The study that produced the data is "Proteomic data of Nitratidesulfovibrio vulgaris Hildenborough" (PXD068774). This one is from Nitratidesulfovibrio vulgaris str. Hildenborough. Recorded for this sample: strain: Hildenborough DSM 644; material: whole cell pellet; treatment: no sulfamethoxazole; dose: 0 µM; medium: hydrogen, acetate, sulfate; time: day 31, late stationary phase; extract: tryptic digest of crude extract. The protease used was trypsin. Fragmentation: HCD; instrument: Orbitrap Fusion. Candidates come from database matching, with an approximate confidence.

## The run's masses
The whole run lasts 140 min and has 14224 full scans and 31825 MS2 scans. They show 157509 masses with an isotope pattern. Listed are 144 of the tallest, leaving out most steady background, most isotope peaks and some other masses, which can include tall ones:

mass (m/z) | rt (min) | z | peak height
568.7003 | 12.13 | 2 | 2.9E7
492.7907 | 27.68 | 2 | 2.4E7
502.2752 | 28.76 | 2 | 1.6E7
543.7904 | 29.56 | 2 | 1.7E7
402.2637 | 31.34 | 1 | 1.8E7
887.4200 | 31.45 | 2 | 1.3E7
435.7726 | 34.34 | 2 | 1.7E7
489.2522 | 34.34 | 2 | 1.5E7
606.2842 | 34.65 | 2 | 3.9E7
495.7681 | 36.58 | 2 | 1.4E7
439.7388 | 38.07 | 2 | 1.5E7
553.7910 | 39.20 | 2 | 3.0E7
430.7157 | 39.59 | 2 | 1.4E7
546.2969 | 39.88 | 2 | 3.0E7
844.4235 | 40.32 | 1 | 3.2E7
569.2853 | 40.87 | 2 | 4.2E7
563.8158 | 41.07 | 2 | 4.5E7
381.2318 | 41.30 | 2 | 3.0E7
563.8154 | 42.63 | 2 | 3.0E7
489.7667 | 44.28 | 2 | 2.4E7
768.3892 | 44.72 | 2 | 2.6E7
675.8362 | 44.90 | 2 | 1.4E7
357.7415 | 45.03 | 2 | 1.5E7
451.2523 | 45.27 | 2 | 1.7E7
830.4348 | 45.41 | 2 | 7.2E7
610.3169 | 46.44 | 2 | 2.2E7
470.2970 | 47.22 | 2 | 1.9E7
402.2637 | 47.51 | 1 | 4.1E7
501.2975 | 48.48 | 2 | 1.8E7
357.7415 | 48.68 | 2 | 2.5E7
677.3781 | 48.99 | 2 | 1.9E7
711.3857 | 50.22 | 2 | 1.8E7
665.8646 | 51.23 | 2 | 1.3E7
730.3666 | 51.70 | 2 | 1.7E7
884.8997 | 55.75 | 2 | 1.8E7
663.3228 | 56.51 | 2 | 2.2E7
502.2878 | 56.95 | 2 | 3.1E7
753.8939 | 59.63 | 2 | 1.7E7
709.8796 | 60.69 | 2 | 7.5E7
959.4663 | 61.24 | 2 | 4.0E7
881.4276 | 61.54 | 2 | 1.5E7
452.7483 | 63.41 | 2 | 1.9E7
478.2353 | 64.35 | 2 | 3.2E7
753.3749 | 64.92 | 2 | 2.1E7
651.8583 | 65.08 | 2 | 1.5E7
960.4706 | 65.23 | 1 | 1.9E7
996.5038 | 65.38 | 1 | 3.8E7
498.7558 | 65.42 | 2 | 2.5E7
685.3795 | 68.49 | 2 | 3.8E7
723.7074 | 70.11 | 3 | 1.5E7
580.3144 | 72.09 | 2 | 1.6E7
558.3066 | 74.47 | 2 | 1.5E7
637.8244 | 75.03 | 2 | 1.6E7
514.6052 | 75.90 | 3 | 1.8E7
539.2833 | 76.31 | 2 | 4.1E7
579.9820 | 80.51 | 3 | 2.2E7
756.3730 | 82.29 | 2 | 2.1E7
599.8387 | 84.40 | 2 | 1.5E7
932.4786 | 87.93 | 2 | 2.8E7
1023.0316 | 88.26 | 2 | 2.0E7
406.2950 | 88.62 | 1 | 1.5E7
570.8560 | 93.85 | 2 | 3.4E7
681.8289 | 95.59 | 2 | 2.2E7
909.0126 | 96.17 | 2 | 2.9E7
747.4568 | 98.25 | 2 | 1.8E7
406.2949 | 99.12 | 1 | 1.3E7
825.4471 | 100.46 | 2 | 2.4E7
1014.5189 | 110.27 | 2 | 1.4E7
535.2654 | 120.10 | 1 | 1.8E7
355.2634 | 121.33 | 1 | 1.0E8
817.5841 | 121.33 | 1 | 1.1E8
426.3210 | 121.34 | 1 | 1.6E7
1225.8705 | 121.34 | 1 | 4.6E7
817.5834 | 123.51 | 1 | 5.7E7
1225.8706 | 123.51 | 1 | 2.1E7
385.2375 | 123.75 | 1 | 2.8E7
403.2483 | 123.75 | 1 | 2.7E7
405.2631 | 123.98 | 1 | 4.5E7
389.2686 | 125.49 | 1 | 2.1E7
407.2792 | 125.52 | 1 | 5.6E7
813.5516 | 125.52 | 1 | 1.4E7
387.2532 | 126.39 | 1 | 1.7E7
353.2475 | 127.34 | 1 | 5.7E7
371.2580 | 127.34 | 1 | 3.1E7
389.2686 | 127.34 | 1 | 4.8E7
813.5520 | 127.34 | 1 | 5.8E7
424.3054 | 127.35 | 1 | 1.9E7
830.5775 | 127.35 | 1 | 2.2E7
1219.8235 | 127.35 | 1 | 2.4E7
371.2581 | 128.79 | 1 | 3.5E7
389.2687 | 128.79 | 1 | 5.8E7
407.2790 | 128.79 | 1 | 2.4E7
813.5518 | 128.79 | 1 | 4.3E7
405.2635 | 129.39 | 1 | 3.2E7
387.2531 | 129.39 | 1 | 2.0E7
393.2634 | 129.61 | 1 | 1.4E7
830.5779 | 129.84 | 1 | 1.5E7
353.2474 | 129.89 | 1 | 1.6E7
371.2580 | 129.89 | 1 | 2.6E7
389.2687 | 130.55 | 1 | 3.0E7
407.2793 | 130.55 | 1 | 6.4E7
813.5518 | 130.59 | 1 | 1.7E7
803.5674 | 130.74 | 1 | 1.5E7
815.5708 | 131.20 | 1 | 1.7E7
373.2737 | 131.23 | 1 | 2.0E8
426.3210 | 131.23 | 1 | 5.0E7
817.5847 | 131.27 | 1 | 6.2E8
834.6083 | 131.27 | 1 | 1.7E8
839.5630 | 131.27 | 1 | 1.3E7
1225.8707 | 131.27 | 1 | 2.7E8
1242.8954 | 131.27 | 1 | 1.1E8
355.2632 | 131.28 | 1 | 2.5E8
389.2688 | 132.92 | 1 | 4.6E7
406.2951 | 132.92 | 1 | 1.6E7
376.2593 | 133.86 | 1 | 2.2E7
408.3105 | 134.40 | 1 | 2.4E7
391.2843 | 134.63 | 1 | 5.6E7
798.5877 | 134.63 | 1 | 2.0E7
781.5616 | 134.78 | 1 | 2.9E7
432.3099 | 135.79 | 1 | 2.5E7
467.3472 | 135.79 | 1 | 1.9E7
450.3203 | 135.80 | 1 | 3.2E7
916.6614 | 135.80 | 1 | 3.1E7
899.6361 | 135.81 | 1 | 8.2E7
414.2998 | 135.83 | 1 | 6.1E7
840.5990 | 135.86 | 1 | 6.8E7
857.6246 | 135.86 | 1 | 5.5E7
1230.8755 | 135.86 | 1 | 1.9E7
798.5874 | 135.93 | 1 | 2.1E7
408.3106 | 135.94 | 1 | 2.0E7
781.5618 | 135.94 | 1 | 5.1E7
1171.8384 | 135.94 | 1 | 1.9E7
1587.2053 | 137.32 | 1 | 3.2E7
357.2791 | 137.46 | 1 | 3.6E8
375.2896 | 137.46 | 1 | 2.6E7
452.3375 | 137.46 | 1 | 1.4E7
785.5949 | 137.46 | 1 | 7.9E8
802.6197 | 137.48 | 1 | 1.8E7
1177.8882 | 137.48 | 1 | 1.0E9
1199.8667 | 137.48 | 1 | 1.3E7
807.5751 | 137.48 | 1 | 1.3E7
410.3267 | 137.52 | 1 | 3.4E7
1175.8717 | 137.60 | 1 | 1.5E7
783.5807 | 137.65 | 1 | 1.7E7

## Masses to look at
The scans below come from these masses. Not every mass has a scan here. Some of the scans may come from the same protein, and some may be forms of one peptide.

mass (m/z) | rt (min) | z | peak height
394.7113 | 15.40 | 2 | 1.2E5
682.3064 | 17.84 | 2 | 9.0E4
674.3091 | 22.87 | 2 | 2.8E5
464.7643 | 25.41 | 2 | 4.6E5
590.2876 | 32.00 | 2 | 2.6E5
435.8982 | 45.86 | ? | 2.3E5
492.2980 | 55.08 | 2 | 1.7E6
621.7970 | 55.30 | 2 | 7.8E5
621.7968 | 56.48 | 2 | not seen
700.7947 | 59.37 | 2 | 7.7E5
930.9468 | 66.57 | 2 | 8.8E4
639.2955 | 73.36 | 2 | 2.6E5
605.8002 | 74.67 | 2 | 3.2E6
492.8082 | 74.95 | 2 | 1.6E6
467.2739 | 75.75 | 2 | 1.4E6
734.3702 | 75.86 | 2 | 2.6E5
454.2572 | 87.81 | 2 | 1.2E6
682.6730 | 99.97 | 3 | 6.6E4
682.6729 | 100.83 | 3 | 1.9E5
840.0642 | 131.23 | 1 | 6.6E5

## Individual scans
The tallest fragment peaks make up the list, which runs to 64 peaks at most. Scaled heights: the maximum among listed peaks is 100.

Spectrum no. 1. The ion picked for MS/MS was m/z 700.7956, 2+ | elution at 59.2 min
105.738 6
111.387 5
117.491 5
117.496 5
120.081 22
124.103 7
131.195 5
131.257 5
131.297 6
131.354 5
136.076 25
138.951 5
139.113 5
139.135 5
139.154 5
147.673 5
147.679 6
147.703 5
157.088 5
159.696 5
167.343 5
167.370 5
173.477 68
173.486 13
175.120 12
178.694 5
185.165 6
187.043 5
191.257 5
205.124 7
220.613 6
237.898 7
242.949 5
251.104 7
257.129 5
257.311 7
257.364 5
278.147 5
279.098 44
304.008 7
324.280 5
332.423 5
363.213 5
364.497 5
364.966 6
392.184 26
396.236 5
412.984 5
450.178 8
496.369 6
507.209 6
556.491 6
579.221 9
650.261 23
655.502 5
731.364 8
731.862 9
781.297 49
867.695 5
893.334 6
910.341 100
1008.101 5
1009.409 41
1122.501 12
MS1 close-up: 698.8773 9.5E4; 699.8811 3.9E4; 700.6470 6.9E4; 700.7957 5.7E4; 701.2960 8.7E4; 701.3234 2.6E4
Annotated peaks:
mz,ion
175.120,y(1)
450.178,y(3)
579.221,y(4)
650.261,y(5)
781.297,y(6)
910.341,y(7)
1009.409,y(8)
1122.501,y(9)
279.098,b(2)
392.184,b(3)
251.104,a(2)
136.076,Y immonium
ID: YDLVEMAEC[Carbamidomethyl]DR
Confidence: 0.99
Next best: none
Protein: Glycolate oxidase iron-sulfur subunit (DVU_3028, Q726S8)

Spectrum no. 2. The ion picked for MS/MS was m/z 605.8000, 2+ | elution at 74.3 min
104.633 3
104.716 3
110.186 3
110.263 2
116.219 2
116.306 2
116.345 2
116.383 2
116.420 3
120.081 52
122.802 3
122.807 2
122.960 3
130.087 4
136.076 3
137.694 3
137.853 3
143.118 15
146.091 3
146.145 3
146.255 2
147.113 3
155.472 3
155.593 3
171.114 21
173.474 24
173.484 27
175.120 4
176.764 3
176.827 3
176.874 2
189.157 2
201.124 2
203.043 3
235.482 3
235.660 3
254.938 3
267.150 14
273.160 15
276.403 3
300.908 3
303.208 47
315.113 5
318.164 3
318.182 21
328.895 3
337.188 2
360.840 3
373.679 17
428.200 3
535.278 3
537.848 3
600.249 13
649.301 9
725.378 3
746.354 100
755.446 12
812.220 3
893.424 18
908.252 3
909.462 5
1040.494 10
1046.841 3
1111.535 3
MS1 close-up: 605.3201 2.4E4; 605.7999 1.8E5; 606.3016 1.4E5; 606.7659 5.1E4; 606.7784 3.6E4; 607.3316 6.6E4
Annotated peaks:
mz,ion
147.113,y(1)
649.301,y(6)
746.354,y(7)
373.679,y(7)++
893.424,y(8)
1040.494,y(9)
1111.535,y(10)
171.114,b(2)
318.182,b(3)
130.087,y(1)-NH3
143.118,a(2)
315.113,int. PGC[Carbamidomethyl]
428.200,int. PGC[Carbamidomethyl]L
600.249,int. PGC[Carbamidomethyl]LGD
120.081,F immonium
ID: VAFFPGC[Carbamidomethyl]LGDK
Confidence: 0.99
Next best: none
Protein: Glycolate oxidase iron-sulfur subunit (DVU_3028, Q726S8)

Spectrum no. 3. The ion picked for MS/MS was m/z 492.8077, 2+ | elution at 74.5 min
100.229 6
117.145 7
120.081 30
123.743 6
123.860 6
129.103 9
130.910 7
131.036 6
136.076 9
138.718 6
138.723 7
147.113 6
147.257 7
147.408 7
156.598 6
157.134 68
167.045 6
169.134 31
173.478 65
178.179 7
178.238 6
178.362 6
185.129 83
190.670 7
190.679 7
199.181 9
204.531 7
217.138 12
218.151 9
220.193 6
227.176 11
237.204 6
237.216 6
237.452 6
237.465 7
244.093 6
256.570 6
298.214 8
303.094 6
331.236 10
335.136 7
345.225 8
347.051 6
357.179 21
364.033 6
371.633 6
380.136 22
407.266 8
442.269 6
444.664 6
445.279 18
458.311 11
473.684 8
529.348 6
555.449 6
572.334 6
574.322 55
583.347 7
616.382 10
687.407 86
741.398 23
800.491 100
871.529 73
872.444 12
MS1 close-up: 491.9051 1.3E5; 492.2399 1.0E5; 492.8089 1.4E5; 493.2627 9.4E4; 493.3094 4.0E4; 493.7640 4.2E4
Annotated peaks:
mz,ion
147.113,y(1)
218.151,y(2)
331.236,y(3)
445.279,y(4)
574.322,y(5)
687.407,y(6)
800.491,y(7)
871.529,y(8)
185.129,b(2)
298.214,b(3)
129.103,y(1)-H2O
157.134,a(2)
199.181,int. LL-CO
227.176,int. LL
244.093,int. EN
357.179,int. LEN
ID: IALLENLAK
Confidence: 0.99
Next best: none
Protein: Glycolate oxidase iron-sulfur subunit (DVU_3028, Q726S8)

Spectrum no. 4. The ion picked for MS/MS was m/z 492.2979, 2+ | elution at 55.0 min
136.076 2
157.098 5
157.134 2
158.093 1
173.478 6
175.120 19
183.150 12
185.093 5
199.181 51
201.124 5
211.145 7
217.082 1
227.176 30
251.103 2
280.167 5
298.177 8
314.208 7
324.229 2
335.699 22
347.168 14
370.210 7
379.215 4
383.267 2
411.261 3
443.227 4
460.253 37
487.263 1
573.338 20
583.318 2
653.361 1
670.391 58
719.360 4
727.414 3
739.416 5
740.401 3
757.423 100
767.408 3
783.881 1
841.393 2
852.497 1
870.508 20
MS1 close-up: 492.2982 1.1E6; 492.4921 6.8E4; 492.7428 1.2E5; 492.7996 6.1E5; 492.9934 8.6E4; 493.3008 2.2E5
Annotated peaks:
mz,ion
175.120,y(1)
347.168,y(3)
460.253,y(4)
573.338,y(5)
670.391,y(6)
335.699,y(6)++
757.423,y(7)
379.215,y(7)++
870.508,y(8)
227.176,b(2)
314.208,b(3)
411.261,b(4)
158.093,y(1)-NH3
443.227,y(4)-NH3
653.361,y(6)-NH3
739.416,y(7)-H2O
740.401,y(7)-NH3
370.210,y(7)-H2O++
852.497,y(8)-H2O
199.181,a(2)
383.267,a(4)
157.098,int. SP-CO
183.150,int. PI-CO
185.093,int. SP
201.124,int. LS
211.145,int. PI
280.167,int. LSP-H2O
298.177,int. LSP
324.229,int. PII
ID: ILSPIIGDR
Confidence: 0.99
Next best: none
Protein: Glycolate oxidase iron-sulfur subunit (DVU_3028, Q726S8)

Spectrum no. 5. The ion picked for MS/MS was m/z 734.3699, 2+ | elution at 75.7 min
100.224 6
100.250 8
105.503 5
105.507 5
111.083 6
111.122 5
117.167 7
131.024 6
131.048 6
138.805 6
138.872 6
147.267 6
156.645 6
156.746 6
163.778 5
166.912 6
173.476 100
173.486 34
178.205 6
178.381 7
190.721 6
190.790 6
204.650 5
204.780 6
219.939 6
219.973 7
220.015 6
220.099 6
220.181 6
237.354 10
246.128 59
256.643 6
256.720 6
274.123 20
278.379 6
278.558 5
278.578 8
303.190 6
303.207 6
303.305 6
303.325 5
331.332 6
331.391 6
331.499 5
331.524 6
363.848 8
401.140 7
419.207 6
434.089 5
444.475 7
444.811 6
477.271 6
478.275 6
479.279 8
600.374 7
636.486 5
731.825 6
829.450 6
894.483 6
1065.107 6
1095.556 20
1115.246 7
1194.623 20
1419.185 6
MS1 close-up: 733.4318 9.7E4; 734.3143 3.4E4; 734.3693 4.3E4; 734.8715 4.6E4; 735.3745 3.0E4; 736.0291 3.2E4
Annotated peaks:
mz,ion
600.374,y(6)
894.483,y(8)
1095.556,y(10)
1194.623,y(11)
274.123,b(2)
246.128,a(2)
ID: C[Carbamidomethyl]IVNSYMGLSPVK
Confidence: 0.90
Next best: none
Protein: Glycolate oxidase iron-sulfur subunit (DVU_3028, Q726S8)

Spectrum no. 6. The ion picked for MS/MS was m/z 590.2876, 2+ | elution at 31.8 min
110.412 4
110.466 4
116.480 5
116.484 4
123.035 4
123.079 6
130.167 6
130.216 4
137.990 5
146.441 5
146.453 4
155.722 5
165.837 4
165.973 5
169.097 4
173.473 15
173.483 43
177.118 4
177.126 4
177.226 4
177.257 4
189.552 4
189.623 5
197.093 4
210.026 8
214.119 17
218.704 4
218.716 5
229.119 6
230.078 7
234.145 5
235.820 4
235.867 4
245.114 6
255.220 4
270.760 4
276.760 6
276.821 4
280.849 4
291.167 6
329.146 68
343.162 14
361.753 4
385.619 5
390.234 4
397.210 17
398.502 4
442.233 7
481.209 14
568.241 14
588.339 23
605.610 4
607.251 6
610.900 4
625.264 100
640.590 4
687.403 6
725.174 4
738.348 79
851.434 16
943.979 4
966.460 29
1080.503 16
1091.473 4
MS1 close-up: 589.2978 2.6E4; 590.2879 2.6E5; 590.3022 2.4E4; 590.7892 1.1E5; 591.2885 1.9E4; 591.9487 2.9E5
Annotated peaks:
mz,ion
234.145,y(2)
481.209,y(4)
568.241,y(5)
625.264,y(6)
738.348,y(7)
851.434,y(8)
966.460,y(9)
1080.503,y(10)
214.119,b(2)
329.146,b(3)
442.233,b(4)
607.251,y(6)-H2O
197.093,b(2)-NH3
229.119,int. DL
230.078,int. ND
343.162,int. NDL
ID: VNDLLGSSC[Carbamidomethyl]SK
Confidence: 0.99
Next best: none
Protein: Glycolate oxidase iron-sulfur subunit (DVU_3028, Q726S8)

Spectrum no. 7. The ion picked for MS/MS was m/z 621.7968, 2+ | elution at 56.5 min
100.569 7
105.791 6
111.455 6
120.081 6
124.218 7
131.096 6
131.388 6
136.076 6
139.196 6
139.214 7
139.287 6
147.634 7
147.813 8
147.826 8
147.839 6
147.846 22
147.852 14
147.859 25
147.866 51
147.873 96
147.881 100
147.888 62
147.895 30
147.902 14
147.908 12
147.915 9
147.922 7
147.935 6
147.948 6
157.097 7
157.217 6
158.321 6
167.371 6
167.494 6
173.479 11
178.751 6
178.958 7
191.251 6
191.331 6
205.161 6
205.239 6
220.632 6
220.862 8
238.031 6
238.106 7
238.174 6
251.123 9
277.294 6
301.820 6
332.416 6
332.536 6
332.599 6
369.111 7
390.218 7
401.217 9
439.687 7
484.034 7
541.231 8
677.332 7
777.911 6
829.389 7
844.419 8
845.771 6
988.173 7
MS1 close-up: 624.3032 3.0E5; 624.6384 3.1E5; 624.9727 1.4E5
Annotated peaks:
mz,ion
677.332,y(6)
251.123,a(2)
120.081,F immonium
ID: MFTSVADAC[Carbamidomethyl]LK
Confidence: 0.60
Next best: none
Protein: Glycolate oxidase iron-sulfur subunit (DVU_3028, Q726S8), if the peptide is right

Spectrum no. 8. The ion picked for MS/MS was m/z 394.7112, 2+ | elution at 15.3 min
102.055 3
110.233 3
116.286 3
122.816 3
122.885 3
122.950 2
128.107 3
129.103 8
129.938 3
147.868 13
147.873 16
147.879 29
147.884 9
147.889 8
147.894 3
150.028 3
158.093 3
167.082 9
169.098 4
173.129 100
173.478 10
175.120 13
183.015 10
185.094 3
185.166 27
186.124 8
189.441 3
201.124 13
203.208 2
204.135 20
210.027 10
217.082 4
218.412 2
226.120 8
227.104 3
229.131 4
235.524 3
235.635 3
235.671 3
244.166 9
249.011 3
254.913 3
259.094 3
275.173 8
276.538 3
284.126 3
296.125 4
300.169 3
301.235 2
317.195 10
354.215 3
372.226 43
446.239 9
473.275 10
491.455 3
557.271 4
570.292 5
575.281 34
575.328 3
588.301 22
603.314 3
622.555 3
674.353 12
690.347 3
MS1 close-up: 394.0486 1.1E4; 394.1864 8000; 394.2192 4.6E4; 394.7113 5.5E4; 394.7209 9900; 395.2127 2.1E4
Annotated peaks:
mz,ion
204.135,y(2)
275.173,y(3)
372.226,y(4)
473.275,y(5)
588.301,y(6)
201.124,b(2)
129.103,y(1)-H2O
186.124,y(2)-H2O
354.215,y(4)-H2O
570.292,y(6)-H2O
173.129,a(2)
226.120,int. PAG
ID: SLDTPAGK
Confidence: 0.99
Next best: none
Protein: Glycolate oxidase iron-sulfur subunit (DVU_3028, Q726S8)

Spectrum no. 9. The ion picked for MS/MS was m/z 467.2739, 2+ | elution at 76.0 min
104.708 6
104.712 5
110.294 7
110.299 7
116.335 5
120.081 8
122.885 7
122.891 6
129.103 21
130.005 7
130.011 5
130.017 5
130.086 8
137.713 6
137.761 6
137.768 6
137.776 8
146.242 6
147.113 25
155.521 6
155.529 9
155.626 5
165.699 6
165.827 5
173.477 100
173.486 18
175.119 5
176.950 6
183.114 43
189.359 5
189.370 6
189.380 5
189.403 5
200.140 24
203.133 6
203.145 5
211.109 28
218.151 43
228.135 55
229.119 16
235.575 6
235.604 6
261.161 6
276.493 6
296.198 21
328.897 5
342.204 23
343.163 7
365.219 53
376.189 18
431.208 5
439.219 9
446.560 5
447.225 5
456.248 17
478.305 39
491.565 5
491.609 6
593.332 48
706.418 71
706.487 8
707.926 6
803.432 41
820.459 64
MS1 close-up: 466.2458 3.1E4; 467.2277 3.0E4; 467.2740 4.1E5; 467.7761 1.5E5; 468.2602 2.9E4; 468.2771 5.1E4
Annotated peaks:
mz,ion
147.113,y(1)
218.151,y(2)
365.219,y(3)
478.305,y(4)
593.332,y(5)
706.418,y(6)
820.459,y(7)
228.135,b(2)
456.248,b(4)
129.103,y(1)-H2O
130.086,y(1)-NH3
803.432,y(7)-NH3
211.109,b(2)-NH3
439.219,b(4)-NH3
200.140,a(2)
229.119,int. LD
261.161,int. LF
342.204,int. LDL
343.163,int. NLD
376.189,int. DLF
447.225,int. DLFA
120.081,F immonium
ID: LNLDLFAK
Confidence: 0.99
Next best: none
Protein: Glycolate oxidase iron-sulfur subunit (DVU_3028, Q726S8)

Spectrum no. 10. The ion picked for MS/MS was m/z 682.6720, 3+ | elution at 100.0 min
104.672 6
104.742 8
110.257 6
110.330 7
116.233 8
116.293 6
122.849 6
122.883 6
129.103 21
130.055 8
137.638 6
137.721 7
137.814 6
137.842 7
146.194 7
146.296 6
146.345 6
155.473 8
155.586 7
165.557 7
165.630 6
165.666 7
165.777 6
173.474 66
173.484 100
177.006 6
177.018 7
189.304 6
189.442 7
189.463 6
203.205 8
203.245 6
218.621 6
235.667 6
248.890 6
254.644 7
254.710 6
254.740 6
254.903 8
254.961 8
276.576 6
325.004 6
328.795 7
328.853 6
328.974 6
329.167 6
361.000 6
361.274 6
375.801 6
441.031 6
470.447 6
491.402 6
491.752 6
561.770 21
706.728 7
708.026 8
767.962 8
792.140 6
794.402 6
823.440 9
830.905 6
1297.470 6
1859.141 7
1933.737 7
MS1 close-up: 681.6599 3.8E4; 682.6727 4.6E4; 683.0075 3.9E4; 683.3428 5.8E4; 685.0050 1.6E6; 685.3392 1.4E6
Annotated peaks:
mz,ion
794.402,y(7)
561.770,y(10)++
823.440,b(7)
129.103,y(1)-H2O
ID: GKFDYLVTPC[Carbamidomethyl]ATC[Carbamidomethyl]TATIK
Confidence: 0.60
Next best: none
Protein: Glycolate oxidase iron-sulfur subunit (DVU_3028, Q726S8), if the peptide is right

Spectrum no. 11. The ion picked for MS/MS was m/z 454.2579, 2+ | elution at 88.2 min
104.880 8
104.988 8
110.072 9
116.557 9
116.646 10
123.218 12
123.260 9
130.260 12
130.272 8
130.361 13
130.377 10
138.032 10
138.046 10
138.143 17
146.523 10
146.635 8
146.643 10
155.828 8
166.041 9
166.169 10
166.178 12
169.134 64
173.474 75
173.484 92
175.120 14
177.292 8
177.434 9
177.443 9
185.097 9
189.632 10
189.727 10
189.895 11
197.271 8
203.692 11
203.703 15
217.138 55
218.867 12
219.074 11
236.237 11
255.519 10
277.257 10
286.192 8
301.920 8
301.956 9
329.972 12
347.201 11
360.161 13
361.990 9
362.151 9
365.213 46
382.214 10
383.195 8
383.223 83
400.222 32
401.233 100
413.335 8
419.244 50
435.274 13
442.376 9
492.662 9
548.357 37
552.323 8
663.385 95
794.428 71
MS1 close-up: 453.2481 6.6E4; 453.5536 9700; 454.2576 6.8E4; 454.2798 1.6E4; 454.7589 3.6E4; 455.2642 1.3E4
Annotated peaks:
mz,ion
175.120,y(1)
435.274,y(3)
548.357,y(4)
663.385,y(5)
794.428,y(6)
360.161,b(3)
217.138,a(2)
ID: IMDIFLR
Confidence: 0.99
Next best: none
Protein: Glycolate oxidase iron-sulfur subunit (DVU_3028, Q726S8)

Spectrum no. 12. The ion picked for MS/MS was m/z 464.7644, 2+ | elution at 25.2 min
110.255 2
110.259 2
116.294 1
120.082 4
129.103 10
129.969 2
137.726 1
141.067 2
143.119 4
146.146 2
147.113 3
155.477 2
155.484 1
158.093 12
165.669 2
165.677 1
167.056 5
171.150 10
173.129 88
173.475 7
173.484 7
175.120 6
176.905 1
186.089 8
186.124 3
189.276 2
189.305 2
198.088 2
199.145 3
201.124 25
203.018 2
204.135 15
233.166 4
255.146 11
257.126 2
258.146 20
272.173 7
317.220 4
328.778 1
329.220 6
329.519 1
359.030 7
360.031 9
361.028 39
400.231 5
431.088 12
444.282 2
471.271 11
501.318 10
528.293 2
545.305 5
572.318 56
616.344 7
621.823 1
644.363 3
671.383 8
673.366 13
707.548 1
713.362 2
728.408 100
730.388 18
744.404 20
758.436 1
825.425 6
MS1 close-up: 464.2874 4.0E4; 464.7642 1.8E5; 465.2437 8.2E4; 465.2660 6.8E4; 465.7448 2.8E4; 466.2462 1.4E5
Annotated peaks:
mz,ion
175.120,y(1)
272.173,y(2)
400.231,y(3)
471.271,y(4)
572.318,y(5)
671.383,y(6)
728.408,y(7)
201.124,b(2)
258.146,b(3)
158.093,y(1)-NH3
255.146,y(2)-NH3
173.129,a(2)
ID: SLGVTAQPR
Confidence: 0.99
Next best: none
Protein: Glycolate oxidase iron-sulfur subunit (DVU_3028, Q726S8)

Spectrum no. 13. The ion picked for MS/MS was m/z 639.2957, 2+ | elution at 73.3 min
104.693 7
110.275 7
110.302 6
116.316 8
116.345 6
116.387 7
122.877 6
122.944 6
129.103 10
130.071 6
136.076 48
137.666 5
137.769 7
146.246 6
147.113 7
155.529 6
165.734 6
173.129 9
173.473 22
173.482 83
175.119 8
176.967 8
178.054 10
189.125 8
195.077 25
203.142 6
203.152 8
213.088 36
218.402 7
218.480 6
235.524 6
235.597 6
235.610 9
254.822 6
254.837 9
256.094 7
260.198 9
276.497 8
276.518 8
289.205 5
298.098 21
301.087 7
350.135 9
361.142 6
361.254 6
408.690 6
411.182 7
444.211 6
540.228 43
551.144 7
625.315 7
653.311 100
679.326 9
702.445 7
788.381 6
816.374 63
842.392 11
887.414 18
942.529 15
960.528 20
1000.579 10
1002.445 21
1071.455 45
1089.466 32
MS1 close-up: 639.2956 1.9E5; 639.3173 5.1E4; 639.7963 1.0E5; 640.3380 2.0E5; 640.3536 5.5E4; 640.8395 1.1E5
Annotated peaks:
mz,ion
189.125,y(2)
298.098,b(2)
411.182,b(3)
540.228,b(4)
653.311,b(5)
816.374,b(6)
408.690,b(6)++
887.414,b(7)
444.211,b(7)++
1002.445,b(8)
1089.466,b(9)
1071.455,b(9)-H2O
625.315,a(5)
788.381,a(6)
350.135,int. YAD
136.076,Y immonium
ID: HC[Carbamidomethyl]IEIYADSLG
Confidence: 0.99
Next best: none
Protein: Glycolate oxidase iron-sulfur subunit (DVU_3028, Q726S8)

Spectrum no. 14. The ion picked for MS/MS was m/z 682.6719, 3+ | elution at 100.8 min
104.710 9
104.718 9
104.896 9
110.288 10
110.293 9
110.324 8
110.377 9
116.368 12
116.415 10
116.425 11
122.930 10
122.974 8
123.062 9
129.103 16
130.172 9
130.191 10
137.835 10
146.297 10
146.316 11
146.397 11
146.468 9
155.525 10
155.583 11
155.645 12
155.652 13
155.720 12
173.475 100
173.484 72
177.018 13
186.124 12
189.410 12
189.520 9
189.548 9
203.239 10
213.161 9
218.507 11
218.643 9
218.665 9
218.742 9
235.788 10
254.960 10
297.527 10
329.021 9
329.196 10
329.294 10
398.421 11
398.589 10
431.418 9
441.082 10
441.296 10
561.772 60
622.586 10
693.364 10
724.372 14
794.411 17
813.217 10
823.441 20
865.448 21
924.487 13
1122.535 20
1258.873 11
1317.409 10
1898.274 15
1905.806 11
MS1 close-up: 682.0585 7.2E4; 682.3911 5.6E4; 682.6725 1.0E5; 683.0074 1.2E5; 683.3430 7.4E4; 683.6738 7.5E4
Annotated peaks:
mz,ion
693.364,y(6)
794.411,y(7)
865.448,y(8)
1122.535,y(10)
561.772,y(10)++
186.124,b(2)
724.372,b(6)
823.441,b(7)
924.487,b(8)
129.103,y(1)-H2O
ID: GKFDYLVTPC[Carbamidomethyl]ATC[Carbamidomethyl]TATIK
Confidence: 0.90
Next best: none
Protein: Glycolate oxidase iron-sulfur subunit (DVU_3028, Q726S8)

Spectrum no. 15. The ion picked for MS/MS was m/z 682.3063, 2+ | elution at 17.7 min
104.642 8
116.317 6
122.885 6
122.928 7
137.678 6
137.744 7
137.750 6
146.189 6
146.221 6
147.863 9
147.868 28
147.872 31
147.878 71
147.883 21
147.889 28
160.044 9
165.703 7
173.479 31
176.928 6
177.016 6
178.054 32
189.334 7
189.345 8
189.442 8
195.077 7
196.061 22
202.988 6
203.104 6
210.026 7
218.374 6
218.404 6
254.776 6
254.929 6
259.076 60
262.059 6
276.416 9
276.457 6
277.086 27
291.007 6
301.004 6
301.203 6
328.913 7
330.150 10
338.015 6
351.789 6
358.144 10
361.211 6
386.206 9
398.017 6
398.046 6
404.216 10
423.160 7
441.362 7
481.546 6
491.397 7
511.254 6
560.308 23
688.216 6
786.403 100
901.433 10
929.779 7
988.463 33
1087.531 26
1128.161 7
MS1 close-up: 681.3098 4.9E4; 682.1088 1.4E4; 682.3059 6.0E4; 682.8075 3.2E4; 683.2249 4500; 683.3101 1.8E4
Annotated peaks:
mz,ion
404.216,y(3)
560.308,y(5)
786.403,y(7)
901.433,y(8)
988.463,y(9)
1087.531,y(10)
277.086,b(2)
386.206,y(3)-H2O
259.076,b(2)-H2O
358.144,b(3)-H2O
511.254,int. PEGVQ
ID: EM[Oxidation]VSDPEGVQEK
Confidence: 0.99
Next best: none
Protein: Glycolate oxidase iron-sulfur subunit (DVU_3028, Q726S8)

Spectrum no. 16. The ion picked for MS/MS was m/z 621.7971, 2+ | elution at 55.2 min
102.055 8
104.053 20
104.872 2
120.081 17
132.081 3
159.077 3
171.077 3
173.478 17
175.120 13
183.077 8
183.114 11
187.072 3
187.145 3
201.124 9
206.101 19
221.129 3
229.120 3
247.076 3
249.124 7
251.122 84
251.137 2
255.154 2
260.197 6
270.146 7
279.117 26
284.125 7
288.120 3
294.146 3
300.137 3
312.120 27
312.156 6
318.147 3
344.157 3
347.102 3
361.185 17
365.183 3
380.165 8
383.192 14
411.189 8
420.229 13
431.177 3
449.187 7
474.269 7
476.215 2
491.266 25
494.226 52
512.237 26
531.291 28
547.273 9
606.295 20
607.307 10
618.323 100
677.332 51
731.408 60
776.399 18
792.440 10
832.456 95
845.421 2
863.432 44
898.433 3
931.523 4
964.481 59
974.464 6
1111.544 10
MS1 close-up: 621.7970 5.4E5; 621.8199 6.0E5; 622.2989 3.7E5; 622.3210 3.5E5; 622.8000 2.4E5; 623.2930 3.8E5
Annotated peaks:
mz,ion
260.197,y(2)
420.229,y(3)
491.266,y(4)
606.295,y(5)
677.332,y(6)
776.399,y(7)
863.432,y(8)
964.481,y(9)
1111.544,y(10)
279.117,b(2)
380.165,b(3)
845.421,y(8)-H2O
547.273,y(10)-H2O++
449.187,b(4)-H2O
251.122,a(2)
347.102,int. DAC[Carbamidomethyl]
104.053,M immonium
120.081,F immonium
ID: MFTSVADAC[Carbamidomethyl]LK
Confidence: 0.99
Next best: none
Protein: Glycolate oxidase iron-sulfur subunit (DVU_3028, Q726S8)

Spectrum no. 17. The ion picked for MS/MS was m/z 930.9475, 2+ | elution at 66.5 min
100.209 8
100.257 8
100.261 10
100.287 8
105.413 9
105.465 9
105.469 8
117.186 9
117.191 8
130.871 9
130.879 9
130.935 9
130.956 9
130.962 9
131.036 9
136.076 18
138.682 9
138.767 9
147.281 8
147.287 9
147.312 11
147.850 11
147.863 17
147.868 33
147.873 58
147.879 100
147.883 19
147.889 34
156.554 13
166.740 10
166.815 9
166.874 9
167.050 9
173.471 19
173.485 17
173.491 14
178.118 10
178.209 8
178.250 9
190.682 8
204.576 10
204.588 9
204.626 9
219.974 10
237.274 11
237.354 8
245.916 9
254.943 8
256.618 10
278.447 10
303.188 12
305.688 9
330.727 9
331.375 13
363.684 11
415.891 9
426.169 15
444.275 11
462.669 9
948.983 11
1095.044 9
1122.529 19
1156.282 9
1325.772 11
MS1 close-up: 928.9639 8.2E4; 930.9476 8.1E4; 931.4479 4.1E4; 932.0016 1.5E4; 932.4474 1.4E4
Annotated peaks:
mz,ion
1122.529,y(10)
426.169,b(3)
136.076,Y immonium
ID: FDYLVTPC[Carbamidomethyl]ATC[Carbamidomethyl]TATIK
Confidence: 0.60
Next best: none
Protein: Glycolate oxidase iron-sulfur subunit (DVU_3028, Q726S8), if the peptide is right

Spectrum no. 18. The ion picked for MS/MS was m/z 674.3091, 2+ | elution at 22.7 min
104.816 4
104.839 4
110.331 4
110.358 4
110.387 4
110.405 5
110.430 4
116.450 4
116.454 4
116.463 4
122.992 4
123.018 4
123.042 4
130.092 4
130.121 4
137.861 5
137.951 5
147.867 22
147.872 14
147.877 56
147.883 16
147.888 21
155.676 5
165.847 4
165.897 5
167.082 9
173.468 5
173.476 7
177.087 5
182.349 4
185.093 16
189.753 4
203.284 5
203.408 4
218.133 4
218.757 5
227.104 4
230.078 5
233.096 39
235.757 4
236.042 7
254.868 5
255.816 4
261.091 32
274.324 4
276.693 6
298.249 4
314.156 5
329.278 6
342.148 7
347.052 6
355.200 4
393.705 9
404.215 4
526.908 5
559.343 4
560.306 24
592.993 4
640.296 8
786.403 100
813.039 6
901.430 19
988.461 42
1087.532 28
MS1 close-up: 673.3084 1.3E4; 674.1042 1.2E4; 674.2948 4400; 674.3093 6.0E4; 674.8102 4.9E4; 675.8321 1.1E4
Relative to scan 15, this peptide measures about 15.99 Da lighter. Recurring here: that scan's y(3), y(5), y(7), y(8), y(9) and y(10). Shifted by that mass: that scan's b(2) to 261.091.
Annotated peaks:
mz,ion
404.215,y(3)
560.306,y(5)
786.403,y(7)
393.705,y(7)++
901.430,y(8)
988.461,y(9)
1087.532,y(10)
261.091,b(2)
342.148,b(3)-H2O
233.096,a(2)
227.104,int. PE
640.296,int. PEGVQE
ID: EMVSDPEGVQEK
Confidence: 0.99
Next best: none
Protein: Glycolate oxidase iron-sulfur subunit (DVU_3028, Q726S8)

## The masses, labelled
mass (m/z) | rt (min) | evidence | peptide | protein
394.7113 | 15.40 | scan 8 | SLDTPAGK | Glycolate oxidase iron-sulfur subunit (Q726S8)
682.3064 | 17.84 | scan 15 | EM[Oxidation]VSDPEGVQEK | Glycolate oxidase iron-sulfur subunit (Q726S8)
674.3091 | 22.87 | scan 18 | EMVSDPEGVQEK | Glycolate oxidase iron-sulfur subunit (Q726S8)
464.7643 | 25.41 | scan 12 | SLGVTAQPR | Glycolate oxidase iron-sulfur subunit (Q726S8)
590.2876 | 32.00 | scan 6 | VNDLLGSSC[Carbamidomethyl]SK | Glycolate oxidase iron-sulfur subunit (Q726S8)
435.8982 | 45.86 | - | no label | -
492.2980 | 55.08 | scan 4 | ILSPIIGDR | Glycolate oxidase iron-sulfur subunit (Q726S8)
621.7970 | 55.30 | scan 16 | MFTSVADAC[Carbamidomethyl]LK | Glycolate oxidase iron-sulfur subunit (Q726S8)
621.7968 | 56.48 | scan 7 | MFTSVADAC[Carbamidomethyl]LK (uncertain) | Glycolate oxidase iron-sulfur subunit (Q726S8), if the peptide is right
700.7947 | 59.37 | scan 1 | YDLVEMAEC[Carbamidomethyl]DR | Glycolate oxidase iron-sulfur subunit (Q726S8)
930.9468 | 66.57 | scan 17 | FDYLVTPC[Carbamidomethyl]ATC[Carbamidomethyl]TATIK (uncertain) | Glycolate oxidase iron-sulfur subunit (Q726S8), if the peptide is right
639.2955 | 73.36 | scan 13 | HC[Carbamidomethyl]IEIYADSLG | Glycolate oxidase iron-sulfur subunit (Q726S8)
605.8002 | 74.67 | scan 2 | VAFFPGC[Carbamidomethyl]LGDK | Glycolate oxidase iron-sulfur subunit (Q726S8)
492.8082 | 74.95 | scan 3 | IALLENLAK | Glycolate oxidase iron-sulfur subunit (Q726S8)
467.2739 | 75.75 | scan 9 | LNLDLFAK | Glycolate oxidase iron-sulfur subunit (Q726S8)
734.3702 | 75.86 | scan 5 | C[Carbamidomethyl]IVNSYMGLSPVK | Glycolate oxidase iron-sulfur subunit (Q726S8)
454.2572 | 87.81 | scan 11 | IMDIFLR | Glycolate oxidase iron-sulfur subunit (Q726S8)
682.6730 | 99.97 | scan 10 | GKFDYLVTPC[Carbamidomethyl]ATC[Carbamidomethyl]TATIK (uncertain) | Glycolate oxidase iron-sulfur subunit (Q726S8), if the peptide is right
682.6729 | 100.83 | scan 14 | GKFDYLVTPC[Carbamidomethyl]ATC[Carbamidomethyl]TATIK | Glycolate oxidase iron-sulfur subunit (Q726S8)
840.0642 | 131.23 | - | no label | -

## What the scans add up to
- Scans 1, 2, 3, 4, 5, 6, 8, 9, 11, 12, 13, 14, 15, 16 and 18: 14 peptides of Glycolate oxidase iron-sulfur subunit (DVU_3028, Q726S8). These scans cover residues 39-59, 79-85, 88-100, 132-151, 167-174, 179-200, 237-262, 324-332, 341-351 and 412-422 of its 422 residues. Scans 7, 10 and 17 may belong here too.